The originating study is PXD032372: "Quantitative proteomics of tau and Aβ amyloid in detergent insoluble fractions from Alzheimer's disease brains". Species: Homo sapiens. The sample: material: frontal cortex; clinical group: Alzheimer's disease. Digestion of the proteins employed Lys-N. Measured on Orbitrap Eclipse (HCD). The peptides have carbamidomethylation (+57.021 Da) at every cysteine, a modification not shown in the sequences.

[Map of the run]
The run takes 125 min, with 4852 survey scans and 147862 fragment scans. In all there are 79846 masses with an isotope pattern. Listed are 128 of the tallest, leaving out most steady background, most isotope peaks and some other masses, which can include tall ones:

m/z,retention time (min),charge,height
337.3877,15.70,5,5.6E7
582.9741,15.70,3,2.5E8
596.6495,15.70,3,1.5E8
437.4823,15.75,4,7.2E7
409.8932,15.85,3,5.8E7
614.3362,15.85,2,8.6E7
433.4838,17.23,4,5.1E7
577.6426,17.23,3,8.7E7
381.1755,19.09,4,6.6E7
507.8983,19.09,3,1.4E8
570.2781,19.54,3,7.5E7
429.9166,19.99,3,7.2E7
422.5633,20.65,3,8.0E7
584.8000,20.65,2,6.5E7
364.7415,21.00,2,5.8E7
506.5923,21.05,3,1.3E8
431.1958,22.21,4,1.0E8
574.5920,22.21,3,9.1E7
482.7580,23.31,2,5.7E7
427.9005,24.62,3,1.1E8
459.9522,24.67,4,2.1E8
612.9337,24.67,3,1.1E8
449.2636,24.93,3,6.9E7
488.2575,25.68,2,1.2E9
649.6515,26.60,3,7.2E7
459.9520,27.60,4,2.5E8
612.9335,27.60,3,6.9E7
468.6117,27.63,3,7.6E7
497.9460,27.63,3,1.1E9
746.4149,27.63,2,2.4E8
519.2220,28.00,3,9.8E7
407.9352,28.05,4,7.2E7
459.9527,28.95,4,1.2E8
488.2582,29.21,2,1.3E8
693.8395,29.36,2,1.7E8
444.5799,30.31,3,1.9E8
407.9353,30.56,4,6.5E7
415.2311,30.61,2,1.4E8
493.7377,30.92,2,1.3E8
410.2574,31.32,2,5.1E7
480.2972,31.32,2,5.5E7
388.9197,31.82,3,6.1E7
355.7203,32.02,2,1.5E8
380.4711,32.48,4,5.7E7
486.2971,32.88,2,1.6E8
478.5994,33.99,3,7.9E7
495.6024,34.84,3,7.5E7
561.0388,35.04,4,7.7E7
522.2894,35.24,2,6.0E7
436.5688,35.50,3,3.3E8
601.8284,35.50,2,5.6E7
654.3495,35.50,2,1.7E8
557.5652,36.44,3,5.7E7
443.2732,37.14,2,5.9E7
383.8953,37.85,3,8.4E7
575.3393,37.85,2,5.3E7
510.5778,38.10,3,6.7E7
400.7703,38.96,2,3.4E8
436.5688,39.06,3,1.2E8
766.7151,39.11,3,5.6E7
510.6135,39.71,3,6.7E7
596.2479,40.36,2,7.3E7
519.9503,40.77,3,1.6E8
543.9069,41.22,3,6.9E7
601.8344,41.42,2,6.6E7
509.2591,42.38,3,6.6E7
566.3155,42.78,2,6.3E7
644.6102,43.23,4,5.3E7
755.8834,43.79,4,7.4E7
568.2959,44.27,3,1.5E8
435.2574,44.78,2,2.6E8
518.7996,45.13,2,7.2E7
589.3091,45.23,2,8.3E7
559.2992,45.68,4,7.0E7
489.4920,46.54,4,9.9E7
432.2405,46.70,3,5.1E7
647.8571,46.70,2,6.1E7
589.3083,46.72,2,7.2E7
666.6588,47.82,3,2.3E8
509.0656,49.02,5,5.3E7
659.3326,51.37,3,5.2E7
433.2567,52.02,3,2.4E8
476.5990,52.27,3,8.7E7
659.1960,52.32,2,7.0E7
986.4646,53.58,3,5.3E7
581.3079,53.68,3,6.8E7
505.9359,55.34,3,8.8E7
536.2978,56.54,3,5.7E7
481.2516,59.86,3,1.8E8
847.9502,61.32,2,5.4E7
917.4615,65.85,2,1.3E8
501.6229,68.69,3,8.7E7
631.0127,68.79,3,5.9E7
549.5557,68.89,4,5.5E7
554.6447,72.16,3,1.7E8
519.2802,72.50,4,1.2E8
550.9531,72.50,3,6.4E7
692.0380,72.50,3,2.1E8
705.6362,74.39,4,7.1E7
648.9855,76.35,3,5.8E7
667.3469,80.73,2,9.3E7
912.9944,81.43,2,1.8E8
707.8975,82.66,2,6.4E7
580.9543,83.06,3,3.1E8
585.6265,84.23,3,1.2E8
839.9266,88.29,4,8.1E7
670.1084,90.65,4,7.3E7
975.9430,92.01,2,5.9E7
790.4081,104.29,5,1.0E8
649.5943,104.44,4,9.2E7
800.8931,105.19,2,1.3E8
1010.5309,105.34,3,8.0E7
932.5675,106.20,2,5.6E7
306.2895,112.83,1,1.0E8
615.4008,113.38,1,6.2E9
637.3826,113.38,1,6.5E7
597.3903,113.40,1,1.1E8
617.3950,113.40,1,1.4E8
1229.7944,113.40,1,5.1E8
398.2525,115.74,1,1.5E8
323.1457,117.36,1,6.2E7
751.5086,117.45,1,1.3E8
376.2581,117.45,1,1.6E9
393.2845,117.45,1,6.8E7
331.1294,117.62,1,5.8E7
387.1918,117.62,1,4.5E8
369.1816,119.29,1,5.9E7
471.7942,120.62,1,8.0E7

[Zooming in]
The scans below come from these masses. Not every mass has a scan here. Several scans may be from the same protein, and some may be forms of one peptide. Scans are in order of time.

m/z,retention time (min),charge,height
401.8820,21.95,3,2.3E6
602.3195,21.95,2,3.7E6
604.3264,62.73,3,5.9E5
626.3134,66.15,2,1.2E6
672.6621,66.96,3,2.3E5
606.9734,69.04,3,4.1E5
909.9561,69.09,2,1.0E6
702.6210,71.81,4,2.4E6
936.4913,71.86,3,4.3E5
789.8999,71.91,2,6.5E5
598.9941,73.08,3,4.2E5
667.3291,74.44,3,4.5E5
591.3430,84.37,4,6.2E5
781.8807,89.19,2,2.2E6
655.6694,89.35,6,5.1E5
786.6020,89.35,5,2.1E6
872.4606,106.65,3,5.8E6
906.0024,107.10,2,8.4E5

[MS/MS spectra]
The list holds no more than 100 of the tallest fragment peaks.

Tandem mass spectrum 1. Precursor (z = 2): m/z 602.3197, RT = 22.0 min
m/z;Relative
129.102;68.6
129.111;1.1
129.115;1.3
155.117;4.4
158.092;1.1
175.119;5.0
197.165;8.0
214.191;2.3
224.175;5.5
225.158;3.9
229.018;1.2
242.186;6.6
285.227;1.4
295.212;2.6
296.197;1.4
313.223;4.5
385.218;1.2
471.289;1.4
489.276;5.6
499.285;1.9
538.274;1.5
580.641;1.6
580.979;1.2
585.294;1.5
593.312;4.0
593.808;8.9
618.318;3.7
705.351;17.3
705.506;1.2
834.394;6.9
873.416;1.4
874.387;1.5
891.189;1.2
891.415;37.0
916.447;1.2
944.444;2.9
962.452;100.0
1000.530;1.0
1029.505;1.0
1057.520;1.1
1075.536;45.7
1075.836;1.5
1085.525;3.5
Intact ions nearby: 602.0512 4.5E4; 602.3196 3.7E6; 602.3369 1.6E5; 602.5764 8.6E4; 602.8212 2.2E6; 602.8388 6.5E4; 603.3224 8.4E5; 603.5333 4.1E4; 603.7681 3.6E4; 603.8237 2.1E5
Possible peptides:
1. KLAGESESNLR [high]
Source protein: Transitional endoplasmic reticulum ATPase (VCP, P55072)
Assignments:
129.115 → imm R
158.092 → y1-NH3
175.119 → y1
214.191 → a2
224.175 → b2-H2O
225.158 → b2-NH3
242.186 → b2
285.227 → a3
295.212 → b3-H2O
296.197 → b3-NH3
313.223 → b3
385.218 → y3-NH3
471.289 → a5
489.276 → y4
499.285 → b5
538.274 → y10++
593.312 → p-H2O++
593.808 → p-NH3++
618.318 → y5
705.351 → y6
834.394 → y7
874.387 → y8-NH3
891.415 → y8
944.444 → y9-H2O
962.452 → y9
1057.520 → y10-H2O
1075.536 → y10

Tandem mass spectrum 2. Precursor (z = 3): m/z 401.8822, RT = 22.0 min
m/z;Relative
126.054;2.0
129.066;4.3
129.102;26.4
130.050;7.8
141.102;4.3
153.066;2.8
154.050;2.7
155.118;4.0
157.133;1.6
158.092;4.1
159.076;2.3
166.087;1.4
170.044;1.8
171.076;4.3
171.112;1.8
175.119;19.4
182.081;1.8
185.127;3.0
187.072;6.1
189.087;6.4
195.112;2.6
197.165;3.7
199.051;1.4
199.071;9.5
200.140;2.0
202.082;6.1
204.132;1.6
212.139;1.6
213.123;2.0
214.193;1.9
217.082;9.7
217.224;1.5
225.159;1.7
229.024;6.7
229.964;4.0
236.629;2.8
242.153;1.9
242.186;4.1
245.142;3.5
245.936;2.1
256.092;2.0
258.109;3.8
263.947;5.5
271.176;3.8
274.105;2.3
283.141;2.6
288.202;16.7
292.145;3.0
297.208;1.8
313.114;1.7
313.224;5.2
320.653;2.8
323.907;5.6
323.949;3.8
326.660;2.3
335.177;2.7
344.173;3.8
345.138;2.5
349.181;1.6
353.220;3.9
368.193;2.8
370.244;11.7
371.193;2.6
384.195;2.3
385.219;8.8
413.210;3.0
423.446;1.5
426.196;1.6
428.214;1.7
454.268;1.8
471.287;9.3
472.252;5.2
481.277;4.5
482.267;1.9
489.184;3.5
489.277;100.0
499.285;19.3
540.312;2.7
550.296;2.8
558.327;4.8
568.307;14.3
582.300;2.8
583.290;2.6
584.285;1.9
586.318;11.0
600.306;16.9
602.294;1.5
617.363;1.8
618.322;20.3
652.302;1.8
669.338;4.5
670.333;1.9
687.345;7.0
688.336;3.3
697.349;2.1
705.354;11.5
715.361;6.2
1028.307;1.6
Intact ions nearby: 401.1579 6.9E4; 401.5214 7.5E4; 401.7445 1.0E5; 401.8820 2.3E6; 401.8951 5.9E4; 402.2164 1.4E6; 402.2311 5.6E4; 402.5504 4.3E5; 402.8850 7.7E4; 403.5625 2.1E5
Same neutral mass as scan 1, at another charge and at about the same time. The peaks in common include scan 1's b2, b3, b5, y1, y4, y5 and y6.
Possible peptides:
1. KLAGESESNLR [high]
Source protein: Transitional endoplasmic reticulum ATPase (VCP, P55072)
Assignments:
129.066 → int(AG)
157.133 → int(LA-CO)
158.092 → y1-NH3
159.076 → int(GE-CO)
175.119 → y1
185.127 → int(LA)
187.072 → int(GE)
189.087 → int(ES-CO)
199.071 → int(ES-H2O)
202.082 → int(SN)
214.193 → a2
217.082 → int(ES)
225.159 → b2-NH3
236.629 → y4-NH3++
242.186 → b2
245.142 → y4++
256.092 → int(GES-H2O)
258.109 → int(AGE)
271.176 → y2-NH3
274.105 → int(GES)
288.202 → y2
313.224 → b3
344.173 → y6-H2O++
345.138 → int(AGES)
349.181 → b7-H2O++
353.220 → b4-NH3
370.244 → b4
371.193 → int(LAGE)
385.219 → y3-NH3
472.252 → y4-NH3
481.277 → b5-H2O
489.277 → y4
499.285 → b5
558.327 → a6
568.307 → b6-H2O
586.318 → b6
600.306 → y5-H2O
618.322 → y5
687.345 → y6-H2O
697.349 → b7-H2O
705.354 → y6
715.361 → b7

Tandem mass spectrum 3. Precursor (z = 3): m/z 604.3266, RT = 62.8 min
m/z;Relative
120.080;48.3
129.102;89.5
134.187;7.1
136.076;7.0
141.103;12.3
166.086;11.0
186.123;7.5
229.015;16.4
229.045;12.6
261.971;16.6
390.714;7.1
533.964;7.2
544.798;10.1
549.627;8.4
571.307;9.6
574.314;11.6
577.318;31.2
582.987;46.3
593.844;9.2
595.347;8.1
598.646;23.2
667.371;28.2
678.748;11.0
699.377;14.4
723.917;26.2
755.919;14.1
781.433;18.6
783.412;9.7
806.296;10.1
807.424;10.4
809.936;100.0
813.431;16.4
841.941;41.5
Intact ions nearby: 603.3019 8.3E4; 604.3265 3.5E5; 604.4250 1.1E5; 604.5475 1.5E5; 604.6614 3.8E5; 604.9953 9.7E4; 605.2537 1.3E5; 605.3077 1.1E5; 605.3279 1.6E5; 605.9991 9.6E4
Possible peptides:
1. KGDIFLVRGGM(+15.99)RAVEF [fairly high]
Source protein: Transitional endoplasmic reticulum ATPase (VCP, P55072)
Assignments:
120.080 → imm F
166.086 → y1
186.123 → b2
598.646 → p-NH3+++
667.371 → y12-CH4SO++
699.377 → y12++
723.917 → y13-CH4SO++
755.919 → y13++
781.433 → y14-CH4SO++
813.431 → y14++
841.941 → y15++

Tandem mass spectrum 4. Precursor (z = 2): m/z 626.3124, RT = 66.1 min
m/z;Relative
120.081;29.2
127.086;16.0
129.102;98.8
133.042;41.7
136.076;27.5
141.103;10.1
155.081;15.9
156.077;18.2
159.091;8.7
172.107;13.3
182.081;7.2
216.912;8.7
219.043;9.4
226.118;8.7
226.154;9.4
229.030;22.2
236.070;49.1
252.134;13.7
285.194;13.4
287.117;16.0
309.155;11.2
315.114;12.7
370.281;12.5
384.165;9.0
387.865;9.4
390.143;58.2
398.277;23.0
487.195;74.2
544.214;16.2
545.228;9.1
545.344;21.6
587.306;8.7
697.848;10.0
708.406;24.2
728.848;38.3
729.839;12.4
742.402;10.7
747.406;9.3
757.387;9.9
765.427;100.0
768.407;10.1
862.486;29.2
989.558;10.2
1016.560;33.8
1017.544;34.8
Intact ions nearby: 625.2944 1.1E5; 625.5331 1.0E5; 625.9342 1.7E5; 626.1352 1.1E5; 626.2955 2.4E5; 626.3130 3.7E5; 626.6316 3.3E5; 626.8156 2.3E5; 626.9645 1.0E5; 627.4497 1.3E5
Possible peptides:
1. KGVLFYGPPGCG [high]
Source protein: Transitional endoplasmic reticulum ATPase (VCP, P55072)
Assignments:
120.081 → imm F
127.086 → int(GP-CO)
133.042 → imm C(cam)
136.076 → imm Y
155.081 → int(GP)
236.070 → y2
252.134 → int(GPP)
285.194 → b3
309.155 → int(GPPG)
315.114 → int(PGC)
370.281 → a4
390.143 → y4
398.277 → b4
487.195 → y5
544.214 → y6
545.344 → b5
708.406 → b6
747.406 → b7-H2O
765.427 → b7
862.486 → b8
1016.560 → b10

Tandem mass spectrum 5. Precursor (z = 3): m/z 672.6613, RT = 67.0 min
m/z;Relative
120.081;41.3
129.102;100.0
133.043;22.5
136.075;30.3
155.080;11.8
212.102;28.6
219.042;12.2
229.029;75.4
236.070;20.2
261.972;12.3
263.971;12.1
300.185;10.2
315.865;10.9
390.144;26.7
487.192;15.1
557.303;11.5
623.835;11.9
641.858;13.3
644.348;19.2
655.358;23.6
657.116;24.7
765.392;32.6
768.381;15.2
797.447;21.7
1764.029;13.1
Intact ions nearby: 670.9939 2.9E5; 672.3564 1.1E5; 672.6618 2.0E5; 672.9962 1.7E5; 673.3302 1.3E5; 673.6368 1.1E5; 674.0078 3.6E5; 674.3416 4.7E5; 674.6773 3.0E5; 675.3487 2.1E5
Against scan 4, this peptide measures about 764.35 Da heavier. Shared peaks include that scan's y2, y4 and y5.
Possible peptides:
1. KFGM(+15.99)TPSKGVLFYGPPGCG [low]
Source protein: Transitional endoplasmic reticulum ATPase (VCP, P55072), if the peptide is right
Assignments:
120.081 → imm F
133.043 → imm C(cam)
136.075 → imm Y
236.070 → y2
390.144 → y4
487.192 → y5
655.358 → b12++
765.392 → b14++

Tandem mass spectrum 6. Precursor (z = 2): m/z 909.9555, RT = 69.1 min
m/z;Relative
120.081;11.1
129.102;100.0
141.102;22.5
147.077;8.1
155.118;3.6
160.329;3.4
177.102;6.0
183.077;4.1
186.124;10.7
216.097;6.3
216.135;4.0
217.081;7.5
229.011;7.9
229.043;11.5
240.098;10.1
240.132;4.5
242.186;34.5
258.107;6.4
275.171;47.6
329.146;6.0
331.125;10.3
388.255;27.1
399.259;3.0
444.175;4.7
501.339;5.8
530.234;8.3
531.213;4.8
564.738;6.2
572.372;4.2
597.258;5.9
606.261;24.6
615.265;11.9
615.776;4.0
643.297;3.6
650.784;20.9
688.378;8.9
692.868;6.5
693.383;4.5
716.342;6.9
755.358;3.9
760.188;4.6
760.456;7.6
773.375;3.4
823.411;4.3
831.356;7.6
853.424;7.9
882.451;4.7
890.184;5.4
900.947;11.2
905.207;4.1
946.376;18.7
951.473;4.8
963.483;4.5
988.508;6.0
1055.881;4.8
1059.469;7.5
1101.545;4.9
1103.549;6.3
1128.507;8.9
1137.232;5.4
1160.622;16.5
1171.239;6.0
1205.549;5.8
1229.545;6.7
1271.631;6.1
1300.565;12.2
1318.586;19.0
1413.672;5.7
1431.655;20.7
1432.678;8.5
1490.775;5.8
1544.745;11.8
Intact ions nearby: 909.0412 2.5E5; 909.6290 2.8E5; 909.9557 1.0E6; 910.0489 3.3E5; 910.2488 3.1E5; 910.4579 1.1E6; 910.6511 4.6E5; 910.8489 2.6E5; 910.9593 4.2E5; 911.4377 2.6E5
Possible peptides:
1. (+42.01)-ASGADSKGDDLSTAILKQ [high]
Source protein: Transitional endoplasmic reticulum ATPase (VCP, P55072)
Assignments:
147.077 → y1
183.077 → b2-H2O
186.124 → int(KG)
216.097 → int(SGA)
216.135 → int(SK)
240.098 → b3-H2O
242.186 → int(LK)
258.107 → b3
275.171 → y2
329.146 → b4
331.125 → int(SGAD)
388.255 → y3
399.259 → int(TAIL)
444.175 → b5
501.339 → y4
530.234 → b11++
531.213 → b6
564.738 → b12-H2O++
572.372 → y5
615.265 → b13-H2O++
650.784 → b14-H2O++
688.378 → y13++
716.342 → b15++
760.456 → y7
831.356 → b9
853.424 → y17++
900.947 → p-H2O++
946.376 → b10
1059.469 → b11
1160.622 → y11
1229.545 → b13-H2O
1300.565 → b14-H2O
1318.586 → b14
1413.672 → b15-H2O
1431.655 → b15
1490.775 → y14
1544.745 → b16

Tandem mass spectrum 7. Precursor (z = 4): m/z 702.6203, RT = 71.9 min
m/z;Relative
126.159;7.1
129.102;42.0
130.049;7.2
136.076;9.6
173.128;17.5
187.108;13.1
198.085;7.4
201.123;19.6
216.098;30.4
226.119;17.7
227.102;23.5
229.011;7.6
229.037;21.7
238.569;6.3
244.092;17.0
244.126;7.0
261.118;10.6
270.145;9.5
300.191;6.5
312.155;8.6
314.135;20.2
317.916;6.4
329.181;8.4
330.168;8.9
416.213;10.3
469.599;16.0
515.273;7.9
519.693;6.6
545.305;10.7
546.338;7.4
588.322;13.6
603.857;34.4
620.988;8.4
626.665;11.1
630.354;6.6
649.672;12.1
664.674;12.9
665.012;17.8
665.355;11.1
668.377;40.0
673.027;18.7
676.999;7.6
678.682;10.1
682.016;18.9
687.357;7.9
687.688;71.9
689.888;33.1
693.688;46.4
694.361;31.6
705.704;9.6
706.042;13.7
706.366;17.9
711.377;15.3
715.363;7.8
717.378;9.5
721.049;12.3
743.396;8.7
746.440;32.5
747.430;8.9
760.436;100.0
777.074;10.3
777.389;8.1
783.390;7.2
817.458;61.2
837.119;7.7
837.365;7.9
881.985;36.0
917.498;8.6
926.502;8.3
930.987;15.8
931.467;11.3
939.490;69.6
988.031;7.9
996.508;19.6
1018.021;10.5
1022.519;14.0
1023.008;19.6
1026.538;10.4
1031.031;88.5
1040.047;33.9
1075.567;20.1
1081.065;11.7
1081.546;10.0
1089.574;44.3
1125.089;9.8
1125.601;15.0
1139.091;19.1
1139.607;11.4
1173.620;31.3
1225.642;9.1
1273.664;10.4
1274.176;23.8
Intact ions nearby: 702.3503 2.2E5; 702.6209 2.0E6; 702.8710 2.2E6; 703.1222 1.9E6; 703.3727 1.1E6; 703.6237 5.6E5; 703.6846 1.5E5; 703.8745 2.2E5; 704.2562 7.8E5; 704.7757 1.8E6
Possible peptides:
1. KNRPNRLIVDEAINEDNSVVSLSQP [high]
Source protein: Transitional endoplasmic reticulum ATPase (VCP, P55072)
Assignments:
173.128 → int(SL-CO)
187.108 → int(SV)
198.085 → int(SQ-H2O)
201.123 → int(SL)
216.098 → int(SQ)
226.119 → b2-NH3
227.102 → y2-NH3
244.092 → int(NE)
244.126 → y2
300.191 → int(VSL)
314.135 → y3-NH3
329.181 → int(LSQ)
416.213 → int(SLSQ)
469.599 → b12+++
545.305 → b14+++
546.338 → b9++
588.322 → b15+++
603.857 → b10++
626.665 → b16+++
630.354 → y6
664.674 → b17+++
665.012 → b17+++ isotope
668.377 → b11++
693.688 → b18+++
760.436 → b13++
817.458 → b14++
881.985 → b15++
930.987 → b16-NH3++
939.490 → b16++
996.508 → b17++
1031.031 → b18-H2O++
1040.047 → b18++
1081.065 → b19-NH3++
1089.574 → b19++
1139.091 → b20++
1173.620 → b21-H2O++
1273.664 → b23-H2O++
1274.176 → b23-NH3++

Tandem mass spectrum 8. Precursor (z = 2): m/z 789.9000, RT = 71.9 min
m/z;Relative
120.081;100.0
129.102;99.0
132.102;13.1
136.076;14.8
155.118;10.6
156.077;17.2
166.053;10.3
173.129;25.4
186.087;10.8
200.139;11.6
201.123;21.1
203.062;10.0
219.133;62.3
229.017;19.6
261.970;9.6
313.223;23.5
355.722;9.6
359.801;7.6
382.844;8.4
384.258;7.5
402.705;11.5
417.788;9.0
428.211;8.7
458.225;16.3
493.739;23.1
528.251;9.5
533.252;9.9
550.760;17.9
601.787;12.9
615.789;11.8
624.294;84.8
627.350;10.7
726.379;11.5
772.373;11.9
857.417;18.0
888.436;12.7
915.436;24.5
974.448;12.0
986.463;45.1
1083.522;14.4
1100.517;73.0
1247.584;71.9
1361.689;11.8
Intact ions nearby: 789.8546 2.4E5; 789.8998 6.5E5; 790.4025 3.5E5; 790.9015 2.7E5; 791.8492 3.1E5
Possible peptides:
1. KAIANECQANFISI [high]
Source protein: Transitional endoplasmic reticulum ATPase (VCP, P55072)
Assignments:
120.081 → imm F
132.102 → y1
186.087 → int(AN)
200.139 → b2
201.123 → y2-H2O
219.133 → y2
313.223 → b3
384.258 → b4
428.211 → int(IANE)
458.225 → b8++
493.739 → b9++
550.760 → b10++
615.789 → b11-NH3++
624.294 → b11++
627.350 → b6
915.436 → b8
986.463 → b9
1100.517 → b10
1247.584 → b11

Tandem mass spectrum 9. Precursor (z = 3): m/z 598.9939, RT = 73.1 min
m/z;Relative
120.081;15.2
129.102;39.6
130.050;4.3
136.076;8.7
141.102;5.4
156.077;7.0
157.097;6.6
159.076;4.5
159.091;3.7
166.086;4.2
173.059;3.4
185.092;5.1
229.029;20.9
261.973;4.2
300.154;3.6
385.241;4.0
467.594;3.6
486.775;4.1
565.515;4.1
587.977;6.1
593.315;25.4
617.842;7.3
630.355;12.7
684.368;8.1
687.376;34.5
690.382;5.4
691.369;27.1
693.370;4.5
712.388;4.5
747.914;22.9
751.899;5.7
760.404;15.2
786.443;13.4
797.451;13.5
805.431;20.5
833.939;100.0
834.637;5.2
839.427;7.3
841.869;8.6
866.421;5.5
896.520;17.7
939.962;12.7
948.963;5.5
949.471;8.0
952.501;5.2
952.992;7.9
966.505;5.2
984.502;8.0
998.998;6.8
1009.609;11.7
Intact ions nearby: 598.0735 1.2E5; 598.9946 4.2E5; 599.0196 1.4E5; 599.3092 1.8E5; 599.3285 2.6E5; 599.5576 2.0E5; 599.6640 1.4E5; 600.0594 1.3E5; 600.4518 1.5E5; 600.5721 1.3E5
Relative to scan 3, the neutral mass is about 16.00 Da lighter. The peaks in common include that scan's y1. Shifted by that mass, divided by the ion's charge: that scan's y12++ to 691.369, y13++ to 747.914, y14++ to 805.431, y15++ to 833.939.
Possible peptides:
1. KGDIFLVRGGMRAVEF [fairly high]
Source protein: Transitional endoplasmic reticulum ATPase (VCP, P55072)
Assignments:
120.081 → imm F
166.086 → y1
300.154 → int(AVE)
593.315 → p-NH3+++
617.842 → y11++
691.369 → y12++
747.914 → y13++
805.431 → y14++
833.939 → y15++
866.421 → y8
Another precursor seems to contribute: KGQIQEIVLVGGSTRIP, 3+, precursor 599.02. Ions: y6 630.355, b6 684.368, y7 687.376, y8 786.443, b7 797.451, b8 896.520, b9 1009.609

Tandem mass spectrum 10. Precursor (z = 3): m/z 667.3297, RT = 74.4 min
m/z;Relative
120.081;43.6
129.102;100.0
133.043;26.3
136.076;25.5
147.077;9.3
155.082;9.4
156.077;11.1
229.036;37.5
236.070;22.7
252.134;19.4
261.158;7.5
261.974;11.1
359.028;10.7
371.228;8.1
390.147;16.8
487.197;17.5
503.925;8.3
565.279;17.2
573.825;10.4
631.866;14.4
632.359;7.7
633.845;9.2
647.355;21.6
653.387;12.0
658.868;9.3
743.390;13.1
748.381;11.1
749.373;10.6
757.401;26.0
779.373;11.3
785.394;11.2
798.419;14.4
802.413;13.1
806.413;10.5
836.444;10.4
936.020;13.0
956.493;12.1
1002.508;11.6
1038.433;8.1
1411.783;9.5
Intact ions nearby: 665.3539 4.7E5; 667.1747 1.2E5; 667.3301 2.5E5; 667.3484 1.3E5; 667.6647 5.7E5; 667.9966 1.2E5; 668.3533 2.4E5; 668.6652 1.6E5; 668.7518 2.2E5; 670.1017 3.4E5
Against scan 4, this peptide measures about 748.36 Da heavier. Recurring here: scan 4's y2, y4 and y5.
Possible peptides:
1. KFGMTPSKGVLFYGPPGCG [fairly high]
Source protein: Transitional endoplasmic reticulum ATPase (VCP, P55072)
Assignments:
120.081 → imm F
133.043 → imm C(cam)
136.076 → imm Y
236.070 → y2
252.134 → int(GPP)
390.147 → y4
487.197 → y5
565.279 → b5
573.825 → b11++
647.355 → b12++
748.381 → b14-H2O++
749.373 → b7
757.401 → b14++

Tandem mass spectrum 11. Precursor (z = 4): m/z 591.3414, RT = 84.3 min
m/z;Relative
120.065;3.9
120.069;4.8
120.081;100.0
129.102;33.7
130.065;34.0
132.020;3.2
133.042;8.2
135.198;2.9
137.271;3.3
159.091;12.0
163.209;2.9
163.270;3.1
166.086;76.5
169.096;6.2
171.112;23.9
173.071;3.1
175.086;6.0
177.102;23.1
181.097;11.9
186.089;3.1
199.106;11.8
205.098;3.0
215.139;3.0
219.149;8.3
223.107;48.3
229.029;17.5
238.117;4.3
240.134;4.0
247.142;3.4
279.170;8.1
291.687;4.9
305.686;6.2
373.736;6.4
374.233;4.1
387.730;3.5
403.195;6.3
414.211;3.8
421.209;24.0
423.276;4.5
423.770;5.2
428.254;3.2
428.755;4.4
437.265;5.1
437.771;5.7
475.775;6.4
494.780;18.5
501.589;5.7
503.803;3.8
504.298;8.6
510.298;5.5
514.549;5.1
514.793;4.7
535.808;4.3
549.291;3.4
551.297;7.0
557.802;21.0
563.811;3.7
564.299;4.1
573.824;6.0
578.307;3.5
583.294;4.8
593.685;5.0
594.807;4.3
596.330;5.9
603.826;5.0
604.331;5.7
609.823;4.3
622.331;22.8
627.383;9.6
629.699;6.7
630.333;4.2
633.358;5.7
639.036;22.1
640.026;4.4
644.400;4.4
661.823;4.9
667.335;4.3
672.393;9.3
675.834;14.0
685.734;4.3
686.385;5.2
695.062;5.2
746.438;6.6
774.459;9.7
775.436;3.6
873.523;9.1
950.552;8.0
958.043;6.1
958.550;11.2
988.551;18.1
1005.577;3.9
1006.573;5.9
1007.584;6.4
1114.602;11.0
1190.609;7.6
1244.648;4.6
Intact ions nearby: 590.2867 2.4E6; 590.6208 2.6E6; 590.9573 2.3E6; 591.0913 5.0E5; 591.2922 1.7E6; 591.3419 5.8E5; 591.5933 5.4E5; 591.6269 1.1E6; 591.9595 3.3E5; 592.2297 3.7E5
Possible peptides:
1. KQLAQIKEMVELPLRHPALF as its M+1 isotope [medium]
Source protein: Transitional endoplasmic reticulum ATPase (VCP, P55072), if the peptide is right
Assignments:
120.081 → b2-H2O++
166.086 → y1
240.134 → b2-NH3
279.170 → y2
423.276 → b4-H2O
475.775 → y8++
535.808 → b9++
639.036 → b16+++
672.393 → int(PLRHPA)
695.062 → b18+++
950.552 → y8
958.043 → b16++
958.550 → b16++ isotope
1006.573 → b17++

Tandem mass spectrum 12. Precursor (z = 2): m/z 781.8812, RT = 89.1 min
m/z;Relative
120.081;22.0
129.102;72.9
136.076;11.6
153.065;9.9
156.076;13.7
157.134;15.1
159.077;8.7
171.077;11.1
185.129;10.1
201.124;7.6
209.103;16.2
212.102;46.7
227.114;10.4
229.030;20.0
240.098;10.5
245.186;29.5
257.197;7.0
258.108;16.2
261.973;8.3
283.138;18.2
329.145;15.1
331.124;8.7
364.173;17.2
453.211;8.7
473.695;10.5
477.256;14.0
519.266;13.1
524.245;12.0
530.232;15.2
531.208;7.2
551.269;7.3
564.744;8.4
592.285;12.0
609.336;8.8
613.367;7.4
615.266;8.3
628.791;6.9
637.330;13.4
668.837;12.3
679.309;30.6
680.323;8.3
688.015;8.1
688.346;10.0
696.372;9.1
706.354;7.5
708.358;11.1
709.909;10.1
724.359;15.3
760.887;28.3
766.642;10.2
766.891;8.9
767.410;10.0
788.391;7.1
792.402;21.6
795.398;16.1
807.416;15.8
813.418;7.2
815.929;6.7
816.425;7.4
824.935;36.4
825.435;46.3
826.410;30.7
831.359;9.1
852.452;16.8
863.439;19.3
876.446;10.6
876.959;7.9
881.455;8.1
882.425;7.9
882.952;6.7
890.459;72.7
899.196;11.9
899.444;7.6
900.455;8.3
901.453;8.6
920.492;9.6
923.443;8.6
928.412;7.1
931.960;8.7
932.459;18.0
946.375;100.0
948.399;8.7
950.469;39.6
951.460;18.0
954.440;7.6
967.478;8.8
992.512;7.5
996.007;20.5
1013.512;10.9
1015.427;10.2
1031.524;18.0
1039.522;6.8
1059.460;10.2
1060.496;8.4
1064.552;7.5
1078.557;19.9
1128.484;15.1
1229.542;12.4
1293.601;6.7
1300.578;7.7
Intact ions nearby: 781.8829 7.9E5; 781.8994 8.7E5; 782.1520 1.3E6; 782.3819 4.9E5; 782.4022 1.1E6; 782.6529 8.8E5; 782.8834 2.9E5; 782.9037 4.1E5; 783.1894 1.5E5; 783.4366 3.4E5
Compared with scan 6, this peptide measures about 256.15 Da lighter. Recurring here: that scan's b3, b4, b6, b9, b10, b11 and b11++. Shifted by that mass: scan 6's y4 to 245.186 (y2 here).
Possible peptides:
1. (+42.01)-ASGADSKGDDLSTAIL [fairly high]
Source protein: Transitional endoplasmic reticulum ATPase (VCP, P55072)
Assignments:
240.098 → b3-H2O
245.186 → y2
258.108 → b3
329.145 → b4
473.695 → b10++
530.232 → b11++
531.208 → b6
564.744 → b12-H2O++
615.266 → b13-H2O++
831.359 → b9
946.375 → b10
1059.460 → b11
1128.484 → b12-H2O
1229.542 → b13-H2O
1300.578 → b14-H2O
Another precursor seems to contribute: KKVADALTNAVAHVDDMPNALSALSDLHAH, 4+, precursor 781.90. Ions: y1 156.076, y2 227.114, b2 257.197, y3 364.173, y4 477.256, y5 592.285, b6 613.367, y7 792.402, y8 863.439, y9 950.469

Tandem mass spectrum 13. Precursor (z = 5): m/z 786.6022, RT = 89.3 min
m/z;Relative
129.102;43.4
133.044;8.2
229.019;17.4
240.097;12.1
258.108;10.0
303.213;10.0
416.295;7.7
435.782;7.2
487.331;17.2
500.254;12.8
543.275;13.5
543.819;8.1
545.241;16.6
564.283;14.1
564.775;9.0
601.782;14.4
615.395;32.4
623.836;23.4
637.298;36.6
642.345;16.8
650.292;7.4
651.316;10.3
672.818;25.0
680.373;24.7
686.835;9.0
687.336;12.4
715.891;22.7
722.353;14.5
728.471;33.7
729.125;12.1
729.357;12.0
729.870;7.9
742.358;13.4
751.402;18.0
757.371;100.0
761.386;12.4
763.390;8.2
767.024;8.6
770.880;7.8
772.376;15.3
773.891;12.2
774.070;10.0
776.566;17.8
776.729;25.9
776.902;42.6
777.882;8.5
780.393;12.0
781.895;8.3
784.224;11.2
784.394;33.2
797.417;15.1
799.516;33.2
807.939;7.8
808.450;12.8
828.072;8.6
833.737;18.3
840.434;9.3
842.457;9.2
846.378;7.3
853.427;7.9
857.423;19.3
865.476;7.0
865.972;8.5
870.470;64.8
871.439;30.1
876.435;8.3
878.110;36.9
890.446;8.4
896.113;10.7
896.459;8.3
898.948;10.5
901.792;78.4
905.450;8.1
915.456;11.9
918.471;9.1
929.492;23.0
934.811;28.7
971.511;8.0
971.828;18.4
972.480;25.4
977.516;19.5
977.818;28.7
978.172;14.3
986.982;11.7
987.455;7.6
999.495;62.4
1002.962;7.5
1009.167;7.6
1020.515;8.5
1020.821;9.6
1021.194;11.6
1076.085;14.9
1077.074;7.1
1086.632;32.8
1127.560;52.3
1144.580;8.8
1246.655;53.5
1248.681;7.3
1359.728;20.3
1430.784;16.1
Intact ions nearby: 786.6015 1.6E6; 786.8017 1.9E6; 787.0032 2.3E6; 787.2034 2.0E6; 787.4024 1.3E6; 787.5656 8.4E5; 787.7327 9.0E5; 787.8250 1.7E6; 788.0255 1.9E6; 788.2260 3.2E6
Possible peptides:
1. KLADDVDLEQVANETHGHVGADLAALCSEAALQAIRK [high]
Source protein: Transitional endoplasmic reticulum ATPase (VCP, P55072)
Assignments:
129.102 → y1-H2O
133.044 → imm C(cam)
240.097 → int(EQ-H2O)
258.108 → int(EQ)
303.213 → y2
416.295 → y3
435.782 → y8++
487.331 → y4
500.254 → b9++
543.275 → b5
543.819 → y10++
564.283 → b10++
615.395 → y5
623.836 → y11++
642.345 → b6
680.373 → y12++
715.891 → y13++
728.471 → y6
751.402 → y14++
757.371 → b7
763.390 → y22+++
770.880 → b14++
772.376 → b22+++
799.516 → y7
807.939 → y15++
833.737 → b24+++
842.457 → a8
853.427 → b8-NH3
857.423 → b25+++
865.476 → y16++
865.972 → y16++ isotope
870.470 → b8
878.110 → y25+++
901.792 → y26+++
929.492 → y18++
934.811 → y27+++
977.516 → y28+++
986.982 → b18++
999.495 → b9
1020.515 → y29+++
1076.085 → y21++
1086.632 → y10
1127.560 → b10
1144.580 → y22++
1246.655 → y11
1359.728 → y12
1430.784 → y13

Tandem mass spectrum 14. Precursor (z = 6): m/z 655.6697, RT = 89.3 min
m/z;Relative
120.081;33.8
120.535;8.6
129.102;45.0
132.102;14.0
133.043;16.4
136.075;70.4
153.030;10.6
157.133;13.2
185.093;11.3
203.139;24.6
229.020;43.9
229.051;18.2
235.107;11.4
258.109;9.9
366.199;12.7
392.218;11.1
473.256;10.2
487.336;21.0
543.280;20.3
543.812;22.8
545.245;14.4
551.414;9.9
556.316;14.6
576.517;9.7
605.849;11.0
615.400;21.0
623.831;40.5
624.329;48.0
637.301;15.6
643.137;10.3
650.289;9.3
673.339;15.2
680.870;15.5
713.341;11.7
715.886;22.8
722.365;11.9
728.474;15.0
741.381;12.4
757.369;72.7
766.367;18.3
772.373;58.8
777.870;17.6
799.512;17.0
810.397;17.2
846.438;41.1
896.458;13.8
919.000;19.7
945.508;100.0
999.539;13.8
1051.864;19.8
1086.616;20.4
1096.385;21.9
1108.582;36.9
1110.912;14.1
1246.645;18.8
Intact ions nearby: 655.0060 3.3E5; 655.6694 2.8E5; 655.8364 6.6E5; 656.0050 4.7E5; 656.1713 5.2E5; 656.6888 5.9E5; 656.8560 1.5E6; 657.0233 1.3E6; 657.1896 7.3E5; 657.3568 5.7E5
Same neutral mass as scan 13, in a different charge state and at about the same time. Shared peaks include that scan's y5, y6, y7, y10, y10++, y11, y11++ and y13++.
Possible peptides:
1. KLADDVDLEQVANETHGHVGADLAALCSEAALQAIRK [fairly high]
Source protein: Transitional endoplasmic reticulum ATPase (VCP, P55072)
Assignments:
129.102 → y1-H2O
133.043 → imm C(cam)
487.336 → y4
543.280 → b5
543.812 → y10++
615.400 → y5
623.831 → y11++
624.329 → b6-H2O
715.886 → y13++
728.474 → y6
757.369 → b7
772.373 → b22+++
799.512 → y7
1086.616 → y10
1246.645 → y11

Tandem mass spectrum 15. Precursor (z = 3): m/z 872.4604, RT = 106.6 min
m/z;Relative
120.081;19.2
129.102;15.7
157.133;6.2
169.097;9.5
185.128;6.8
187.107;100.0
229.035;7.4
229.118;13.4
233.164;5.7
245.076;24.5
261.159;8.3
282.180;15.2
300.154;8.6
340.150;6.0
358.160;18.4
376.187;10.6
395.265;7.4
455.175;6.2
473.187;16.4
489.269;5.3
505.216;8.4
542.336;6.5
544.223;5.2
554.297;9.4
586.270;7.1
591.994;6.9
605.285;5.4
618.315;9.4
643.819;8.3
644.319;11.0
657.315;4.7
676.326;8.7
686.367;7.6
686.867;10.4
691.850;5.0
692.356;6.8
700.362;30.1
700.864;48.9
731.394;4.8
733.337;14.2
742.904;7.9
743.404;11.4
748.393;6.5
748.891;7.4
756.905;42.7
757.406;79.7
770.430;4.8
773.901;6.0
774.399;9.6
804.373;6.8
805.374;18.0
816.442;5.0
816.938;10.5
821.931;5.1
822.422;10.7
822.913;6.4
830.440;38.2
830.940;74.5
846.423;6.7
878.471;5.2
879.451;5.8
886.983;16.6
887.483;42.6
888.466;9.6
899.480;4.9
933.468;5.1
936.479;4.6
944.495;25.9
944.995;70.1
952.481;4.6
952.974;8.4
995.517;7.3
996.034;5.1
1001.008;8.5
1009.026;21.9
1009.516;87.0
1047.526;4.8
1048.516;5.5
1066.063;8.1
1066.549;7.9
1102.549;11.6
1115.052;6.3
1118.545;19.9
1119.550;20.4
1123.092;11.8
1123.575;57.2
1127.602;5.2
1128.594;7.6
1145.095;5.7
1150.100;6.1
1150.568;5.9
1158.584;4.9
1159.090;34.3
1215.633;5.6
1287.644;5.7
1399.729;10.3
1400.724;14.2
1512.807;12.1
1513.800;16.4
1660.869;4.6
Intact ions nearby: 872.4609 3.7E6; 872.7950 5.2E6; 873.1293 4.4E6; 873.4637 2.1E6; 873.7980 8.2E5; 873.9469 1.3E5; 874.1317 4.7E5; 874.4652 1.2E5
Possible peptides:
1. KAFEEAEKNAPAIIFIDELDAIAP [high]
Source protein: Transitional endoplasmic reticulum ATPase (VCP, P55072)
Assignments:
120.081 → imm F
169.097 → y2-H2O
187.107 → y2
282.180 → y3-H2O
300.154 → int(LDA)
340.150 → int(IDE-H2O)
358.160 → int(IDE)
376.187 → int(FID)
395.265 → int(PAII)
473.187 → int(DELD)
489.269 → int(IFID)
542.336 → int(PAIIF)
605.285 → b5
643.819 → b12++
644.319 → b12++ isotope
676.326 → b6
691.850 → b13-NH3++
692.356 → b13-NH3++ isotope
700.362 → b13++
700.864 → b13++ isotope
748.393 → b14-NH3++
748.891 → b14-NH3++ isotope
756.905 → b14++
805.374 → b7
821.931 → b15-NH3++
830.440 → b15++
830.940 → b15++ isotope
878.471 → b16-NH3++
886.983 → b16++
933.468 → b8
944.495 → b17++
1009.026 → b18++
1118.545 → b10
1119.550 → b10 isotope
1158.584 → b21++
1399.729 → b13
1400.724 → b13 isotope
1512.807 → b14
1513.800 → b14 isotope

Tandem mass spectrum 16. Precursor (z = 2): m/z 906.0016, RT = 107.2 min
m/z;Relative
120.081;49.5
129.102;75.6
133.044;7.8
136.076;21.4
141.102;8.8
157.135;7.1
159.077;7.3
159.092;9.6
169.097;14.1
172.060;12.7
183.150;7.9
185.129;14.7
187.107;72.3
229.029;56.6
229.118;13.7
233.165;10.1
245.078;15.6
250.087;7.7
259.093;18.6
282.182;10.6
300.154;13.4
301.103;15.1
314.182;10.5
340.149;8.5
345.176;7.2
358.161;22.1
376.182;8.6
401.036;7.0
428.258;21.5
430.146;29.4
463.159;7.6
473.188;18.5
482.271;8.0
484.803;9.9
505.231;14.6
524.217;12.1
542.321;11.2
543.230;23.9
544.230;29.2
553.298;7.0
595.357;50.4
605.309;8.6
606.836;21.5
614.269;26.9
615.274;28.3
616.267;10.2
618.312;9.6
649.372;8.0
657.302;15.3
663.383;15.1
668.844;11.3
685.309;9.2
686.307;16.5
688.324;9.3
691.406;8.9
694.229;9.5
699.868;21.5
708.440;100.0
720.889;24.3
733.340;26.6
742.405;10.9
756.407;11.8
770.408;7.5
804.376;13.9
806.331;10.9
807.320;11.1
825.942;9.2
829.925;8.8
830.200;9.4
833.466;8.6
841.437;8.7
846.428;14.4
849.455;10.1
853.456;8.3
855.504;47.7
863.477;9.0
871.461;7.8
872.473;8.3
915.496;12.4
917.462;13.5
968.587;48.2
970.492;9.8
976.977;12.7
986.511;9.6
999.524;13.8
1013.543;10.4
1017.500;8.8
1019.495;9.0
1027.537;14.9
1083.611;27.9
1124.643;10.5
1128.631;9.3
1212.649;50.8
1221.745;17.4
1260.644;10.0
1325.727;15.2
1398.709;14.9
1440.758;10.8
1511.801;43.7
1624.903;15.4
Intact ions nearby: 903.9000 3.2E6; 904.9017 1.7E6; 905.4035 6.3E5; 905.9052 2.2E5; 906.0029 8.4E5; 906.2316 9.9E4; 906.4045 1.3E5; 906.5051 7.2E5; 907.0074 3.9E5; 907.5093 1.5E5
Compared with scan 15, the neutral mass is about 804.37 Da lighter. Shared peaks include scan 15's y2. Shifted by that mass, divided by the ion's charge: scan 15's b10 to 314.182 (b3 here), b13 to 595.357 (b6 here), b14 to 708.440 (b7 here), b15++ to 428.258 (b8++ here), b16++ to 484.803 (b9++ here).
Possible peptides:
1. KNAPAIIFIDELDAIAP [high]
Source protein: Transitional endoplasmic reticulum ATPase (VCP, P55072)
Assignments:
120.081 → imm F
169.097 → y2-H2O
187.107 → y2
282.182 → y3-H2O
300.154 → int(LDA)
314.182 → b3
340.149 → int(IDE-H2O)
358.161 → int(IDE)
428.258 → b8++
473.188 → int(DELD)
482.271 → b5
484.803 → b9++
505.231 → int(FIDE)
542.321 → b10++
595.357 → b6
606.836 → b11++
663.383 → b12++
691.406 → b7-NH3
708.440 → b7
720.889 → b13++
756.407 → b14++
855.504 → b8
968.587 → b9
1083.611 → b10
1212.649 → b11
1325.727 → b12
1440.758 → b13
1511.801 → b14
1624.903 → b15

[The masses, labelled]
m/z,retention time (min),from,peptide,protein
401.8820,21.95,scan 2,KLAGESESNLR,VCP
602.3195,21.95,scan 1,KLAGESESNLR,VCP
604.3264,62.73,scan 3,KGDIFLVRGGM(+15.99)RAVEF,VCP
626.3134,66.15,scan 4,KGVLFYGPPGCG,VCP
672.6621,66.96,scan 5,KFGM(+15.99)TPSKGVLFYGPPGCG (uncertain),"VCP, if the peptide is right"
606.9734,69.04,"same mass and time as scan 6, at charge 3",(+42.01)-ASGADSKGDDLSTAILKQ,VCP
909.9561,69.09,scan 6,(+42.01)-ASGADSKGDDLSTAILKQ,VCP
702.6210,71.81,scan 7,KNRPNRLIVDEAINEDNSVVSLSQP,VCP
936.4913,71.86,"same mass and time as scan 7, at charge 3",KNRPNRLIVDEAINEDNSVVSLSQP,VCP
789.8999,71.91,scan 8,KAIANECQANFISI,VCP
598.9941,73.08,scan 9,KGDIFLVRGGMRAVEF,VCP
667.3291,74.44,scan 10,KFGMTPSKGVLFYGPPGCG,VCP
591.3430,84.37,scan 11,KQLAQIKEMVELPLRHPALF as its M+1 isotope (uncertain),"VCP, if the peptide is right"
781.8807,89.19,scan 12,(+42.01)-ASGADSKGDDLSTAIL,VCP
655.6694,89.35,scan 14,KLADDVDLEQVANETHGHVGADLAALCSEAALQAIRK,VCP
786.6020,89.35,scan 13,KLADDVDLEQVANETHGHVGADLAALCSEAALQAIRK,VCP
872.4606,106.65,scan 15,KAFEEAEKNAPAIIFIDELDAIAP,VCP
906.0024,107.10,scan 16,KNAPAIIFIDELDAIAP,VCP

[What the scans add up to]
- Scans 1, 2, 3, 4, 6, 7, 8, 9, 10, 12, 13, 14, 15 and 16: 11 peptides of Transitional endoplasmic reticulum ATPase (VCP, P55072). These scans cover residues 2-44, 148-163, 277-311, 389-425, 505-523 and 529-542 of its 806 residues. Scans 5 and 11 may belong here too.